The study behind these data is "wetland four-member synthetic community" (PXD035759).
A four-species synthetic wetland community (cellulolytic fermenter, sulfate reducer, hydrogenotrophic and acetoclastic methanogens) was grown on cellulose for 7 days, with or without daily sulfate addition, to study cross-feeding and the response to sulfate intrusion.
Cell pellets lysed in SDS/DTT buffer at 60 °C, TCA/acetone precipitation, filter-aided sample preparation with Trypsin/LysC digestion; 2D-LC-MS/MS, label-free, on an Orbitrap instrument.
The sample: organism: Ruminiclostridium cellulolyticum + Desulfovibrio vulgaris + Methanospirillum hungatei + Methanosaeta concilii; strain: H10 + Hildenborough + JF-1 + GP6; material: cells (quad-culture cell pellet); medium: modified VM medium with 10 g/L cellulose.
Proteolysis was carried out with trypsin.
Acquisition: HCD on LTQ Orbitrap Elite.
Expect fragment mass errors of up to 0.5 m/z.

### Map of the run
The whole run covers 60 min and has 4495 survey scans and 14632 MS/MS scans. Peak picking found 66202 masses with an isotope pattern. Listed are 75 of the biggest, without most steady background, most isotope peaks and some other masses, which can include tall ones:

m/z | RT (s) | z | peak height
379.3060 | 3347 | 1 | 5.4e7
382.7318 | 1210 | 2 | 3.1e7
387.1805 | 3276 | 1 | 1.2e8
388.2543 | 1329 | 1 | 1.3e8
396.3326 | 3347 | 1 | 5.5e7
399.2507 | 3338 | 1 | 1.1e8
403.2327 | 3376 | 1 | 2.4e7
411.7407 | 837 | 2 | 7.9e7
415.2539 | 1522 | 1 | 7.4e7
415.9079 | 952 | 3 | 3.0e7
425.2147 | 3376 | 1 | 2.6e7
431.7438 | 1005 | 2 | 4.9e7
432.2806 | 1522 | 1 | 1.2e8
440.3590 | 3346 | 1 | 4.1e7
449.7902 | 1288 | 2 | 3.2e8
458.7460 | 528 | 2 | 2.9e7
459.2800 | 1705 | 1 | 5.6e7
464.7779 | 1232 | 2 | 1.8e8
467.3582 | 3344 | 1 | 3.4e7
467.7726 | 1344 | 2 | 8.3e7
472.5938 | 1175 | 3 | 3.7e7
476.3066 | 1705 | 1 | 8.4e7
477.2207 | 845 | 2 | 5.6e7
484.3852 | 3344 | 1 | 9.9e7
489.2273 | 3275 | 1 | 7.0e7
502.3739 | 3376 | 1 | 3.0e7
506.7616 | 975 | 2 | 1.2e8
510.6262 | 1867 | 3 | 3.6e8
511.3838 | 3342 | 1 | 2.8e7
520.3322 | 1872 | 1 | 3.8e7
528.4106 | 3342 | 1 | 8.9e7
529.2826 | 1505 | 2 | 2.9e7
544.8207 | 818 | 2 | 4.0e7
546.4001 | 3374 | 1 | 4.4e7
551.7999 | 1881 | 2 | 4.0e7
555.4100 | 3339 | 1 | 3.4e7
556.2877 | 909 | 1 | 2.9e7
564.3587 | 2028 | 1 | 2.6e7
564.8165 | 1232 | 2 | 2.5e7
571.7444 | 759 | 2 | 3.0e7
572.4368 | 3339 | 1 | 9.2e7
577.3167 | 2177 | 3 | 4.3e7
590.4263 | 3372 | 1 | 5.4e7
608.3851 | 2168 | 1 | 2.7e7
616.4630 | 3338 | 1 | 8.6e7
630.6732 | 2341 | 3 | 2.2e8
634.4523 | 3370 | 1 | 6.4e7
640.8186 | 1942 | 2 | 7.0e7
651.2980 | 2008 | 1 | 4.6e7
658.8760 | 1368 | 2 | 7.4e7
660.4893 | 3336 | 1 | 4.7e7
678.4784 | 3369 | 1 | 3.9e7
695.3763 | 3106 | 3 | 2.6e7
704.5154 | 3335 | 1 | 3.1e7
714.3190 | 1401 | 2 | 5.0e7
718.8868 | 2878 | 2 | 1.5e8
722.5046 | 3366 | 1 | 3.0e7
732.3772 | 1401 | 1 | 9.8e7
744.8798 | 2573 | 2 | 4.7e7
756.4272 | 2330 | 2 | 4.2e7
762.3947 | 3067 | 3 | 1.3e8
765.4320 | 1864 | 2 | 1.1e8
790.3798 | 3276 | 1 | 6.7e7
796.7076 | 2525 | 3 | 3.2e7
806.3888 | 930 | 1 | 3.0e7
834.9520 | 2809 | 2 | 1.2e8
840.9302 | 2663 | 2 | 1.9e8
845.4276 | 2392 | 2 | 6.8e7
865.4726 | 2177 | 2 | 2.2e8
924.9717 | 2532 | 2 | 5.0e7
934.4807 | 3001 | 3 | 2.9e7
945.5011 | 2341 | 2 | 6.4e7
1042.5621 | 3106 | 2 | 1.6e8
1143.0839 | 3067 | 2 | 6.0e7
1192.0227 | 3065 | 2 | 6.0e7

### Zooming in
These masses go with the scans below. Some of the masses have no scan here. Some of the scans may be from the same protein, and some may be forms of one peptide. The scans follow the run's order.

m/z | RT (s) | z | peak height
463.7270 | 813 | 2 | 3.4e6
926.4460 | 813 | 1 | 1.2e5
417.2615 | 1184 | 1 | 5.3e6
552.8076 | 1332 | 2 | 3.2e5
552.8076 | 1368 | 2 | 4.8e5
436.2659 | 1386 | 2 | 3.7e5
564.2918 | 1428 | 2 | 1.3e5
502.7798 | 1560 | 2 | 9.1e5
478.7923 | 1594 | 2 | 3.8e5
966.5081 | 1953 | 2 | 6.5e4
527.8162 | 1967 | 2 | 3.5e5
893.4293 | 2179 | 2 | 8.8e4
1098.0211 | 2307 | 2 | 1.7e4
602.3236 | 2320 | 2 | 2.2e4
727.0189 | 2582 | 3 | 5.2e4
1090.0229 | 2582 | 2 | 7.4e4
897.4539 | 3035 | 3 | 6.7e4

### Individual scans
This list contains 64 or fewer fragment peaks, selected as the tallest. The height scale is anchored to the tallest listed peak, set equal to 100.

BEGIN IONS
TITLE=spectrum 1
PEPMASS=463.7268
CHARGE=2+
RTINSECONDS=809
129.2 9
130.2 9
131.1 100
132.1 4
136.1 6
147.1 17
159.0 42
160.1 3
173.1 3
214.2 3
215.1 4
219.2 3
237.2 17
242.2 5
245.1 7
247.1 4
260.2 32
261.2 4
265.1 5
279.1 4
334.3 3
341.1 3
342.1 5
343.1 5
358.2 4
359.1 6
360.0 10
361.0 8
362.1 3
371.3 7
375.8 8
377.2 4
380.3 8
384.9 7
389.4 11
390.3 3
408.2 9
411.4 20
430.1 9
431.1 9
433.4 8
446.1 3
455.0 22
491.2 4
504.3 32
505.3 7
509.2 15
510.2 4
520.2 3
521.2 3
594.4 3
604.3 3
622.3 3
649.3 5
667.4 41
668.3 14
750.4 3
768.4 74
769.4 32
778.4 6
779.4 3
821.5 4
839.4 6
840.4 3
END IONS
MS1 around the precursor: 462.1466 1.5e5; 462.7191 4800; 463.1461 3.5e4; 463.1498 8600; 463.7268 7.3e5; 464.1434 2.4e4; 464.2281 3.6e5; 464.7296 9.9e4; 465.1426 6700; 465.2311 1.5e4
Ions assigned: y1-H2O at 129.2 | a2 at 131.1 | immonium Y at 136.1 | y1 at 147.1 | b2 at 159.0 | y2 at 260.2 | y3-H2O at 371.3 | y6-H2O^2+ at 375.8 | y3 at 389.4 | y3 isotope at 390.3 | y7-H2O^2+ at 411.4 | prec-H2O^2+ at 455.0 | y4 at 504.3 | y4 isotope at 505.3 | b5-H2O at 520.2 | y5 at 667.4 | y5 isotope at 668.3 | y6-H2O at 750.4 | y6 at 768.4 | y6 isotope at 769.4 | y7-H2O at 821.5 | y7 at 839.4 | y7 isotope at 840.4
ID: SATYDEIK
Confidence: 0.99
From: Glyceraldehyde-3-phosphate dehydrogenase (Ccel_2275, B8I4V8)

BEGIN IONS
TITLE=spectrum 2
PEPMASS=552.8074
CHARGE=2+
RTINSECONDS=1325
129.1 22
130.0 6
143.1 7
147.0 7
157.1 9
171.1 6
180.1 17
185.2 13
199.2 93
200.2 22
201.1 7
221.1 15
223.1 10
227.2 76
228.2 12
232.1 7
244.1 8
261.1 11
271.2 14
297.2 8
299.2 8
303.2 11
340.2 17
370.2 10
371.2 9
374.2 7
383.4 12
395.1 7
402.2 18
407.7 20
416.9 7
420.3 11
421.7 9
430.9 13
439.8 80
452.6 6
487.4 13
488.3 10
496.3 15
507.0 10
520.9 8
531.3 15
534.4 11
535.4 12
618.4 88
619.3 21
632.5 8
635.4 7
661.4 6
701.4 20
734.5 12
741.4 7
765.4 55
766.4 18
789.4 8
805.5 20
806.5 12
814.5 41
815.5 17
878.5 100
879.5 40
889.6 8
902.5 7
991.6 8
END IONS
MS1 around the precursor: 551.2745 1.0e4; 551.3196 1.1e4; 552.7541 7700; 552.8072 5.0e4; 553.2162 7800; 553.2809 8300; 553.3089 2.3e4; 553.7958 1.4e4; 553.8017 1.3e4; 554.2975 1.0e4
Ions assigned: y1-H2O at 157.1 | a2 at 199.2 | b2 at 227.2 | y2 at 232.1 | y3 at 303.2 | b3 at 340.2 | y7-H2O^2+ at 374.2 | y7^2+ at 383.4 | y4 at 402.2 | y8^2+ at 439.8 | b4 at 487.4 | y9^2+ at 496.3 | y5 at 531.3 | y6 at 618.4 | y6 isotope at 619.3 | y7 at 765.4 | y7 isotope at 766.4 | y8 at 878.5 | y8 isotope at 879.5 | a9 at 902.5 | y9 at 991.6
ID: IILM[+15.9949]SEVAGR
Confidence: 0.99
From: Citramalate synthase (Ccel_3433, B8I1T6)

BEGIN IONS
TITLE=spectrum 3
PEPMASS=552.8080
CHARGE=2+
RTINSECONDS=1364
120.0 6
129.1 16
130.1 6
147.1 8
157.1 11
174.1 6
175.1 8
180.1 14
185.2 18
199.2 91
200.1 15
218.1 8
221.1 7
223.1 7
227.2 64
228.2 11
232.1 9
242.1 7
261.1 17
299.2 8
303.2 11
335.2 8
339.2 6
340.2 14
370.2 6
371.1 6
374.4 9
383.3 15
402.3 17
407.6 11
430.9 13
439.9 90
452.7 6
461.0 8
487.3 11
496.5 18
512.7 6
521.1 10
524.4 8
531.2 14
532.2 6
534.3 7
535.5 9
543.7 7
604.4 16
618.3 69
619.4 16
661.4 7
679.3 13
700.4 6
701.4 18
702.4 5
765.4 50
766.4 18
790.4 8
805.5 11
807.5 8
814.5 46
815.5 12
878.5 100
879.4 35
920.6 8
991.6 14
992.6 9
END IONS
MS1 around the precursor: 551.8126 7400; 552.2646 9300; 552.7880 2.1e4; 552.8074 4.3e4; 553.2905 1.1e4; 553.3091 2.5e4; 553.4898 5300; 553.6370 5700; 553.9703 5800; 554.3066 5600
The same precursor as scan 2. Shared peaks include scan 2's y5, y6, y7, y7^2+, y8, y8^2+, y9 and y9^2+.
Ions assigned: y1-H2O at 157.1 | y1 at 175.1 | a2 at 199.2 | b2 at 227.2 | y2 at 232.1 | y3 at 303.2 | b3 at 340.2 | y7-H2O^2+ at 374.4 | y7^2+ at 383.3 | y4 at 402.3 | y8-H2O^2+ at 430.9 | y8^2+ at 439.9 | b4 at 487.3 | y9^2+ at 496.5 | y5 at 531.2 | y5 isotope at 532.2 | prec-H2O^2+ at 543.7 | y6 at 618.3 | y6 isotope at 619.4 | y7 at 765.4 | y7 isotope at 766.4 | y8 at 878.5 | y8 isotope at 879.4 | y9 at 991.6 | y9 isotope at 992.6
ID: IILM[+15.9949]SEVAGR
Confidence: 0.99
From: Citramalate synthase (Ccel_3433, B8I1T6)

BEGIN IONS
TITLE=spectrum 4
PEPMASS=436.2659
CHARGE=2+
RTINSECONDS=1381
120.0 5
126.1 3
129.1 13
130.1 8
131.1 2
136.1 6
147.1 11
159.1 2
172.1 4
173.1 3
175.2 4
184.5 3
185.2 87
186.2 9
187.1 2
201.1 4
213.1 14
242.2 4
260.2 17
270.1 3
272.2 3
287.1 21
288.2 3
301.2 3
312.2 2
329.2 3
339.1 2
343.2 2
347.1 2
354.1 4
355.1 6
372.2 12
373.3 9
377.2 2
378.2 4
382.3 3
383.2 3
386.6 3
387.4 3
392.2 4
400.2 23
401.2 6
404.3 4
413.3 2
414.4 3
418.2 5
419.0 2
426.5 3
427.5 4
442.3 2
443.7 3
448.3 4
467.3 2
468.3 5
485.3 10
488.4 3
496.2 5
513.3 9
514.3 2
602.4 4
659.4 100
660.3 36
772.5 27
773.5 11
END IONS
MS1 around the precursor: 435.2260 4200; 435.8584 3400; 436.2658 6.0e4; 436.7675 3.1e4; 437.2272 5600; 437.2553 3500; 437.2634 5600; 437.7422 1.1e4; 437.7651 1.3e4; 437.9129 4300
Ions assigned: y1-H2O at 129.1 | y1 at 147.1 | a2 at 185.2 | b2 at 213.1 | y2 at 260.2 | b3 at 270.1 | y3 at 373.3 | y4 at 488.4 | y5 at 602.4 | y6 at 659.4 | y6 isotope at 660.3 | y7 at 772.5 | y7 isotope at 773.5
ID: VIGNDILK
Confidence: 0.99
From: Xanthine phosphoribosyltransferase (xpt, B8I1G1)

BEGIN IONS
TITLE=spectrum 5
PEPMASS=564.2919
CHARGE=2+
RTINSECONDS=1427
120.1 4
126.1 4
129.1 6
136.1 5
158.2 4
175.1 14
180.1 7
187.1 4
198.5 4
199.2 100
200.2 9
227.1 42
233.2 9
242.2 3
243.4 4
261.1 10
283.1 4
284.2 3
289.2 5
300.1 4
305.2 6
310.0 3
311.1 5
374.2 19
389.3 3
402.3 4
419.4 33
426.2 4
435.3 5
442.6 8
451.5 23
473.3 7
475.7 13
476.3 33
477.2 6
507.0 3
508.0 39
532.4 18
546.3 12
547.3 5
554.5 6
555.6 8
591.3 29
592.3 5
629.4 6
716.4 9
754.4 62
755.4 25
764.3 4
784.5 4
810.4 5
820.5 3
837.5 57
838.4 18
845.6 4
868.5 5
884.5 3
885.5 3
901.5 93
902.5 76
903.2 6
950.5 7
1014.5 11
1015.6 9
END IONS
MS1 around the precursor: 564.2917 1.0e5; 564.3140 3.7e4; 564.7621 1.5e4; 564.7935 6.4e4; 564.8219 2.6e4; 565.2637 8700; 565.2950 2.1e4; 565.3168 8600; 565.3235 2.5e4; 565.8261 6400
Ions assigned: immonium Y at 136.1 | y1-NH3 at 158.2 | y1 at 175.1 | a2 at 199.2 | b2 at 227.1 | b3 at 374.2 | y3 at 389.3 | y7^2+ at 451.5 | y4 at 476.3 | y4 isotope at 477.2 | y8^2+ at 508.0 | y5 at 591.3 | y5 isotope at 592.3 | y6 at 754.4 | y6 isotope at 755.4 | y7-NH3 at 884.5 | y7 at 901.5 | y8 at 1014.5 | y8 isotope at 1015.6
ID: IIM[+15.9949]YDSTLR
Confidence: 0.99
From: Citramalate synthase (Ccel_3433, B8I1T6)

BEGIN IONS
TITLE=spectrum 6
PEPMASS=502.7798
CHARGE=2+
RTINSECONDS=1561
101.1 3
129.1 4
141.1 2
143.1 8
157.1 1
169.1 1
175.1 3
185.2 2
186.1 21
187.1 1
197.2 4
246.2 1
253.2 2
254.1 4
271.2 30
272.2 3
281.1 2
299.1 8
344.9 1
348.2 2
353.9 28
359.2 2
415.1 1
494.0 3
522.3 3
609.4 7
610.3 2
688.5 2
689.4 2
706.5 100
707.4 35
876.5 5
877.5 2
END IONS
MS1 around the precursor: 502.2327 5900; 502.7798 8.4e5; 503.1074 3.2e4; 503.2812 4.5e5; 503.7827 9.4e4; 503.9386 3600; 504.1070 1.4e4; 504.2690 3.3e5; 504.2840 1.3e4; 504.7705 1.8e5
Ions assigned: a2 at 101.1 | b2 at 129.1 | y1-H2O at 157.1 | y1 at 175.1 | b3 at 186.1 | y2 at 246.2 | a4 at 271.2 | b4-H2O at 281.1 | b4 at 299.1 | y6^2+ at 353.9 | y3 at 359.2 | prec-H2O^2+ at 494.0 | y4 at 522.3 | y5 at 609.4 | y5 isotope at 610.3 | y6-H2O at 688.5 | y6-NH3 at 689.4 | y6 at 706.5 | y6 isotope at 707.4 | y8 at 876.5 | y8 isotope at 877.5
ID: GAGLPSYIAR
Confidence: 0.99
From: Citramalate synthase (Ccel_3433, B8I1T6)

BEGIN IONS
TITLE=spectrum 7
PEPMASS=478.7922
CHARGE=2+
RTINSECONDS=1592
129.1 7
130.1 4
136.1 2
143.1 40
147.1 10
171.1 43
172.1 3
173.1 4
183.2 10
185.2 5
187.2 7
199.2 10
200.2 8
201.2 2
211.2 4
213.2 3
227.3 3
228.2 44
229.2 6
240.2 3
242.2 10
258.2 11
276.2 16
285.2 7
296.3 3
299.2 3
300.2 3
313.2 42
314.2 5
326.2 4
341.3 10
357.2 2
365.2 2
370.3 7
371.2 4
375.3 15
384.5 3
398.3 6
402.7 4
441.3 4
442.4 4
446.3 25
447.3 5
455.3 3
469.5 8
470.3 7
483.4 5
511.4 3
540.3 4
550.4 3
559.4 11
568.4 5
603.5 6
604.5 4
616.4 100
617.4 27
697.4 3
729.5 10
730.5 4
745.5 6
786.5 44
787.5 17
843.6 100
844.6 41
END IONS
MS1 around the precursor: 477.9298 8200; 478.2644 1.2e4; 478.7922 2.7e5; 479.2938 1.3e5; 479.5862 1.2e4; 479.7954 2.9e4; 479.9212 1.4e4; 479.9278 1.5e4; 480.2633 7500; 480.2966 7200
Ions assigned: y1-H2O at 129.1 | a2 at 143.1 | y1 at 147.1 | b2 at 171.1 | b3 at 228.2 | y2-H2O at 258.2 | y2 at 276.2 | a4 at 313.2 | b4 at 341.3 | a5 at 370.3 | y3 at 375.3 | b5 at 398.3 | y4 at 446.3 | y4 isotope at 447.3 | a6 at 483.4 | b6 at 511.4 | y5 at 559.4 | y6 at 616.4 | y6 isotope at 617.4 | y7 at 729.5 | y7 isotope at 730.5 | y8 at 786.5 | y8 isotope at 787.5 | y9 at 843.6 | y9 isotope at 844.6
ID: LGGIGIAVEK
Confidence: 0.99
From: Xanthine phosphoribosyltransferase (xpt, B8I1G1)

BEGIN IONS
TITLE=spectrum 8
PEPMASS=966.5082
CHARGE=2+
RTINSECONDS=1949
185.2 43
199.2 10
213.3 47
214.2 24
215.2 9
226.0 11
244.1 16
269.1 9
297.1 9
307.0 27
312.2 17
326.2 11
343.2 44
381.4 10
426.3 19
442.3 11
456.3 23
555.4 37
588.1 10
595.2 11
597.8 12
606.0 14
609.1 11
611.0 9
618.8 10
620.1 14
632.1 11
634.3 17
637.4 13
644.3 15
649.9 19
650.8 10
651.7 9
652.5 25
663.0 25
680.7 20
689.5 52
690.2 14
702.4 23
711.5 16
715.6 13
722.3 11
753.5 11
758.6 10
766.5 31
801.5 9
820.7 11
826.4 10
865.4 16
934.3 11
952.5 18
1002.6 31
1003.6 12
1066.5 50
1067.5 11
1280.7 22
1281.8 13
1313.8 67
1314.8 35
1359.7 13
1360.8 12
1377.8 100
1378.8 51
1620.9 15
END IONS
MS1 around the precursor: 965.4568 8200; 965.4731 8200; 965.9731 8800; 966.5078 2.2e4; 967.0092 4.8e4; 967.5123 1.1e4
Ions assigned: a2 at 185.2 | b2 at 213.3 | b3 at 312.2 | b4 at 426.3 | b5 at 555.4 | b6-H2O or y6-H2O at 634.3 | b6 or y6 at 652.5 | y13^2+ at 689.5 | b7 at 753.5 | y7 at 766.5 | y8 at 865.4 | y9 at 952.5 | y10 at 1066.5 | y10 isotope at 1067.5 | y12 or b12 at 1280.7 | y13-H2O at 1359.7 | y13 at 1377.8 | y13 isotope at 1378.8 | y15 at 1620.9
ID: VIVNEPTINSVNSSAM[+15.9949]IK
Confidence: 0.99
From: Citramalate synthase (Ccel_3433, B8I1T6)

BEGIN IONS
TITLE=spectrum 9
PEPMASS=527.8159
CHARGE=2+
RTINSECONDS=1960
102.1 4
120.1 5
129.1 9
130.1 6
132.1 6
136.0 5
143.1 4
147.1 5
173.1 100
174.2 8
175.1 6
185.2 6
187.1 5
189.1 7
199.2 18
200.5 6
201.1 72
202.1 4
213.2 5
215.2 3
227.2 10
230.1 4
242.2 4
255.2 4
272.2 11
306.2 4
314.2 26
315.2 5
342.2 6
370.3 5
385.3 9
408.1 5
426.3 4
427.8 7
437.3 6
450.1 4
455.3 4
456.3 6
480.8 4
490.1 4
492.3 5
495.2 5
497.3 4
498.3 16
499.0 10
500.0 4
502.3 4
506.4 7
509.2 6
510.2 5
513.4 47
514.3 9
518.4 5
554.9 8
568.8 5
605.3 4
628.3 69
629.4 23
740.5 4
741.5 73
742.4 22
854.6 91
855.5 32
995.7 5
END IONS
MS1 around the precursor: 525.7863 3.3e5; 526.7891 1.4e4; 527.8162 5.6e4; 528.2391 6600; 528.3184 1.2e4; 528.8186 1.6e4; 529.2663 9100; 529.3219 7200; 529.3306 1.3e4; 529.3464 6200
Ions assigned: a2 at 173.1 | y1 at 175.1 | b2 at 201.1 | y2-NH3 at 255.2 | y2 at 272.2 | b3 at 314.2 | y3 at 385.3 | y8^2+ at 427.8 | y4 at 456.3 | y5 at 513.4 | y5 isotope at 514.3 | y6 at 628.3 | y6 isotope at 629.4 | y7 at 741.5 | y7 isotope at 742.4 | y8 at 854.6 | y8 isotope at 855.5
ID: TVILDGALPR
Confidence: 0.99
From: DUF1015 domain-containing protein (Ccel_1193, B8I0H5)

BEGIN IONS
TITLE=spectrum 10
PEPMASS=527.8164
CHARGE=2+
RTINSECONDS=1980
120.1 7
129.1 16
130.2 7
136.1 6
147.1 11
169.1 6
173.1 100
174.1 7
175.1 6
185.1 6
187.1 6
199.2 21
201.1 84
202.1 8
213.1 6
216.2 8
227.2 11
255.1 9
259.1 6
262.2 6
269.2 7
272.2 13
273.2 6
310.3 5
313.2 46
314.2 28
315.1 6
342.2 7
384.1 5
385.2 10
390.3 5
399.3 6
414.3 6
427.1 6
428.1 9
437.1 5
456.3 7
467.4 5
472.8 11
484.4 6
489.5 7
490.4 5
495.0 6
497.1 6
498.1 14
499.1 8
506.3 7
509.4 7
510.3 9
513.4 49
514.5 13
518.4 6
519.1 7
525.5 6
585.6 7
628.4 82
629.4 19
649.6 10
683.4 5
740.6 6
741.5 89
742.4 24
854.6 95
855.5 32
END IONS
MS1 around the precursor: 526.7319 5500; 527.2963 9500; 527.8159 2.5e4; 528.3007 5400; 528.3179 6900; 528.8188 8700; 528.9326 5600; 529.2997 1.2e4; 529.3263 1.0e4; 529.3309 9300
Same precursor as scan 9 and at about the same time. The peaks in common include scan 9's y2, y3, y4, y5, y6, y7, y8 and y8^2+.
Ions assigned: a2 at 173.1 | y1 at 175.1 | b2 at 201.1 | y2-NH3 at 255.1 | y2 at 272.2 | y3 at 385.2 | a4 at 399.3 | y8^2+ at 428.1 | y4 at 456.3 | y5 at 513.4 | y5 isotope at 514.5 | y6 at 628.4 | y6 isotope at 629.4 | y7 at 741.5 | y7 isotope at 742.4 | y8 at 854.6 | y8 isotope at 855.5
ID: TVILDGALPR
Confidence: 0.99
From: DUF1015 domain-containing protein (Ccel_1193, B8I0H5)

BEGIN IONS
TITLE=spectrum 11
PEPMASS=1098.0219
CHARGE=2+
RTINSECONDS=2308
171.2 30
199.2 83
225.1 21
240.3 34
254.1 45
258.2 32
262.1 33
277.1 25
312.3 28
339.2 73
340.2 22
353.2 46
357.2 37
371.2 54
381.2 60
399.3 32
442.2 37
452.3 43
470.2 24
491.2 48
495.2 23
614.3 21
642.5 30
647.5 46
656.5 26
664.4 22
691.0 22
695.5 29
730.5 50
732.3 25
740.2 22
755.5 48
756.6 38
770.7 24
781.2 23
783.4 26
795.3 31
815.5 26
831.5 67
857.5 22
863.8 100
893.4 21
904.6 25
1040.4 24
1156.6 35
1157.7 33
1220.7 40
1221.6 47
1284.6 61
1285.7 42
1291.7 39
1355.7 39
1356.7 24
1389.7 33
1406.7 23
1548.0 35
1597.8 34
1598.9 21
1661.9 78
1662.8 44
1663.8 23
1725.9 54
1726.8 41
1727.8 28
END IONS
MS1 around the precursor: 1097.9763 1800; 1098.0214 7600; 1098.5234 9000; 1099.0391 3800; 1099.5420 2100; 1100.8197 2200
Ions assigned: a2 at 171.2 | b2 at 199.2 | y2 at 262.1 | b3 at 312.3 | b4-H2O at 381.2 | b4 at 399.3 | b5-H2O at 452.3 | b5 at 470.2 | y4 at 491.2 | y6 at 647.5 | y16^2+ at 863.8 | y8 at 893.4 | y9 at 1040.4 | y11 at 1284.6 | y11 isotope at 1285.7 | y12 at 1355.7 | y12 isotope at 1356.7 | y16 at 1725.9 | y16 isotope at 1726.8
ID: VVISAPSADAPM[+15.9949]FVM[+15.9949]GVNDDK
Confidence: 0.99
From: Glyceraldehyde-3-phosphate dehydrogenase (Ccel_2275, B8I4V8)

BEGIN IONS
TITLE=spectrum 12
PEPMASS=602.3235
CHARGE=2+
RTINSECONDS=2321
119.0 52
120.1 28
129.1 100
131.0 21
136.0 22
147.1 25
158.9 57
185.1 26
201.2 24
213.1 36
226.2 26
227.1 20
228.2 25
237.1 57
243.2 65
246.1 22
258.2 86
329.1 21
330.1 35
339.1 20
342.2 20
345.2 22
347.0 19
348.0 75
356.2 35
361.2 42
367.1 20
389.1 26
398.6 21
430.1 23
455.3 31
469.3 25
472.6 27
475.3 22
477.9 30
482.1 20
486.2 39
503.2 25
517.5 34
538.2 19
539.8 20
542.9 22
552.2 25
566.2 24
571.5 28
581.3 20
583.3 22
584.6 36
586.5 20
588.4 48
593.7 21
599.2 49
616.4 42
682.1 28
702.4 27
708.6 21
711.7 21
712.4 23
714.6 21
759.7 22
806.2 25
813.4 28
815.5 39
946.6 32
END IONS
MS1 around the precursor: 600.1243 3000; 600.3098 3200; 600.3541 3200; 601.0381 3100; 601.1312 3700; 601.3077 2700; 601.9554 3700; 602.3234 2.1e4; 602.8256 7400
Ions assigned: a2 at 131.0 | b3 at 258.2 | y3 at 361.2 | b4 at 389.1 | y4 at 475.3 | b5 at 503.2 | y5 at 588.4 | b6 at 616.4 | b7-NH3 at 712.4 | y7 at 815.5 | y8 at 946.6
ID: SAVMNIINKVD
Confidence: 0.99
From: Citramalate synthase (Ccel_3433, B8I1T6)

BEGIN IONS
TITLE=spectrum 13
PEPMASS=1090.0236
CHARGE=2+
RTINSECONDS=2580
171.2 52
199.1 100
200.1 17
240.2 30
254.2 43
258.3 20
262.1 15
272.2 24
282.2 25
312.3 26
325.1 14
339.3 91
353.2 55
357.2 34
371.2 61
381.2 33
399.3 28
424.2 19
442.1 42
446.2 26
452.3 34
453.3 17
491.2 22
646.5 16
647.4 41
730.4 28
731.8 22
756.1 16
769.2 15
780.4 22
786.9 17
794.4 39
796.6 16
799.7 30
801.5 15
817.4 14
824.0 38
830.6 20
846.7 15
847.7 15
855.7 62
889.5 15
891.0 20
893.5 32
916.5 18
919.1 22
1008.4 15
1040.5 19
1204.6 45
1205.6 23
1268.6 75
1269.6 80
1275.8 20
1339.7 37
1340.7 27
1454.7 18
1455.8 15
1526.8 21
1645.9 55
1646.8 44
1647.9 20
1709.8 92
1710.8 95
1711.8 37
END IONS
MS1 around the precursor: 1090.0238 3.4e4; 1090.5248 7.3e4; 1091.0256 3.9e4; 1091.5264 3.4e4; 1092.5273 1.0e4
Against scan 11, the neutral mass is about 16.00 Da lighter. The peaks in common include that scan's b2, b3, b4, y2, y4, y6, y8 and y9. Moved by the same mass, divided by the ion's charge: scan 11's y11 to 1268.6, y12 to 1339.7, y16 to 1709.8, y16^2+ to 855.7.
Ions assigned: a2 at 171.2 | b2 at 199.1 | y2 at 262.1 | b3 at 312.3 | b4-H2O at 381.2 | b4 at 399.3 | b5-H2O at 452.3 | y4 at 491.2 | y6 at 647.4 | y7 at 794.4 | y16-H2O^2+ at 846.7 | y16^2+ at 855.7 | y17^2+ at 891.0 | y8 at 893.5 | y9 at 1040.5 | y11 at 1268.6 | y12 at 1339.7 | y12 isotope at 1340.7 | y13 at 1454.7 | y13 isotope at 1455.8 | y16 at 1709.8 | y16 isotope at 1710.8
ID: VVISAPSADAPMFVM[+15.9949]GVNDDK
Confidence: 0.99
From: Glyceraldehyde-3-phosphate dehydrogenase (Ccel_2275, B8I4V8)

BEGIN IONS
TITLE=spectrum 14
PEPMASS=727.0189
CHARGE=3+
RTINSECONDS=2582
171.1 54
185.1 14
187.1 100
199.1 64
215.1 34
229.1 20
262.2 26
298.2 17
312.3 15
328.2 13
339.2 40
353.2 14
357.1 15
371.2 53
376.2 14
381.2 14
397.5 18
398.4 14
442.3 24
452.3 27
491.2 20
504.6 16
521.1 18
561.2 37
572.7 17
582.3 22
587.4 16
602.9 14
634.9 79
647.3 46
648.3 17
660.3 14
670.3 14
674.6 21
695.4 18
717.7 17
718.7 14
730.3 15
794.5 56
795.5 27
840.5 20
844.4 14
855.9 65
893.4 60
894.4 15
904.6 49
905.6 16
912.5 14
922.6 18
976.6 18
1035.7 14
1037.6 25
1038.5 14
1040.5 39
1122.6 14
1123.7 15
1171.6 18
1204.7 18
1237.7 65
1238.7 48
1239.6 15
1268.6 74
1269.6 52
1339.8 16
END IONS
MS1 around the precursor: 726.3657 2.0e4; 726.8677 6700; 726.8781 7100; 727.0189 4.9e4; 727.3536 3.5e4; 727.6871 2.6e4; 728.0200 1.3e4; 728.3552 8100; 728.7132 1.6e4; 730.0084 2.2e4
Same neutral mass as scan 13, in a different charge state and at about the same time. Recurring here: that scan's b3, y2, y4, y6, y7, y8, y9 and y11.
Ions assigned: a2 at 171.1 | b2 at 199.1 | y2 at 262.2 | b3 at 312.3 | b4-H2O at 381.2 | a5 at 442.3 | b5-H2O at 452.3 | y4 at 491.2 | y11^2+ at 634.9 | y6 at 647.3 | y6 isotope at 648.3 | y12^2+ at 670.3 | y7 at 794.5 | b9 at 840.5 | y8 at 893.4 | y8 isotope at 894.4 | y9 at 1040.5 | y10 at 1171.6 | y11 at 1268.6 | y11 isotope at 1269.6
ID: VVISAPSADAPMFVM[+15.9949]GVNDDK
Confidence: 0.99
From: Glyceraldehyde-3-phosphate dehydrogenase (Ccel_2275, B8I4V8)

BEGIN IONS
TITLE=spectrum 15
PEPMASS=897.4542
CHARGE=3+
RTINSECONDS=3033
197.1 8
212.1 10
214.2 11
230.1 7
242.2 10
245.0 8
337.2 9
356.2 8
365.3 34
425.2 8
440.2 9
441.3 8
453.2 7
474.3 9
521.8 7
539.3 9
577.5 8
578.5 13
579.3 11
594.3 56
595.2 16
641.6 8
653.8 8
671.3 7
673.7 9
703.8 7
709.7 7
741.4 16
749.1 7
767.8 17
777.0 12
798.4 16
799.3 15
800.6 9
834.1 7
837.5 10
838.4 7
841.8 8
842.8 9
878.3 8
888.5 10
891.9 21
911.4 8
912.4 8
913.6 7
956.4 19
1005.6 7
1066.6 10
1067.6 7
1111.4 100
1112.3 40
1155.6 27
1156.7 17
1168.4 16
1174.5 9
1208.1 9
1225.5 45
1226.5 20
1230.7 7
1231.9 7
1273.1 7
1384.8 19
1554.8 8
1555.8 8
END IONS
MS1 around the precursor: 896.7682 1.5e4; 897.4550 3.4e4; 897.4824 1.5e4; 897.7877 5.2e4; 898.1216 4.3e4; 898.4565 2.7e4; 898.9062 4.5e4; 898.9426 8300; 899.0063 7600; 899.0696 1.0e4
Ions assigned: a3 at 214.2 | b3 at 242.2 | b4 at 356.2 | b5-NH3 at 453.2 | a6 at 539.3 | y9^2+ at 578.5 | b13^2+ at 653.8 | y6 at 798.4 | y14^2+ at 841.8 | y7 at 911.4 | y16^2+ at 956.4 | y17^2+ at 1005.6 | y19^2+ at 1111.4 | y9 at 1155.6 | y9 isotope at 1156.7 | y20^2+ at 1168.4 | y21^2+ at 1225.5 | b23^2+ at 1273.1 | y11 at 1384.8 | y13 at 1554.8 | y13 isotope at 1555.8
ID: AAVNNPNVEVKGINDPFIDLEYMK
Confidence: 0.99
From: Glyceraldehyde-3-phosphate dehydrogenase (Ccel_2275, B8I4V8)

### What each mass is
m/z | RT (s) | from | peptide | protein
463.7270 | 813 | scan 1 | SATYDEIK | Glyceraldehyde-3-phosphate dehydrogenase (B8I4V8)
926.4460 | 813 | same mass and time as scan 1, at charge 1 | SATYDEIK | Glyceraldehyde-3-phosphate dehydrogenase (B8I4V8)
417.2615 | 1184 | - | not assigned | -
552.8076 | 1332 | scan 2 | IILM[+15.9949]SEVAGR | Citramalate synthase (B8I1T6)
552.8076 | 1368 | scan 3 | IILM[+15.9949]SEVAGR | Citramalate synthase (B8I1T6)
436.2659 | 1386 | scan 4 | VIGNDILK | xpt
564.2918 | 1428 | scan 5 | IIM[+15.9949]YDSTLR | Citramalate synthase (B8I1T6)
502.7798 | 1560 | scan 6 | GAGLPSYIAR | Citramalate synthase (B8I1T6)
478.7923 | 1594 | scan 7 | LGGIGIAVEK | xpt
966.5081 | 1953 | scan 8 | VIVNEPTINSVNSSAM[+15.9949]IK | Citramalate synthase (B8I1T6)
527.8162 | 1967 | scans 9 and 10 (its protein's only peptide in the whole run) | TVILDGALPR | DUF1015 domain-containing protein (B8I0H5) (rests on one peptide)
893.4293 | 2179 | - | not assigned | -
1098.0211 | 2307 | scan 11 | VVISAPSADAPM[+15.9949]FVM[+15.9949]GVNDDK | Glyceraldehyde-3-phosphate dehydrogenase (B8I4V8)
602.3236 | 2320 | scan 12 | SAVMNIINKVD | Citramalate synthase (B8I1T6)
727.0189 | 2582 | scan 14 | VVISAPSADAPMFVM[+15.9949]GVNDDK | Glyceraldehyde-3-phosphate dehydrogenase (B8I4V8)
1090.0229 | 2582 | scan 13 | VVISAPSADAPMFVM[+15.9949]GVNDDK | Glyceraldehyde-3-phosphate dehydrogenase (B8I4V8)
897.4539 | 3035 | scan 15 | AAVNNPNVEVKGINDPFIDLEYMK | Glyceraldehyde-3-phosphate dehydrogenase (B8I4V8)

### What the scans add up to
- Scans 1, 11, 13, 14 and 15: 3 peptides of Glyceraldehyde-3-phosphate dehydrogenase (Ccel_2275, B8I4V8). These scans cover residues 20-43, 118-138 and 251-258 of its 335 residues.
- Scans 2, 3, 5, 6, 8 and 12: 5 peptides of Citramalate synthase (Ccel_3433, B8I1T6). These scans cover residues 6-14, 182-191, 328-348 and 404-421 of its 520 residues.
- Scans 4 and 7: 2 peptides of Xanthine phosphoribosyltransferase (xpt, B8I1G1). These scans cover residues 14-21 and 147-156 of its 190 residues.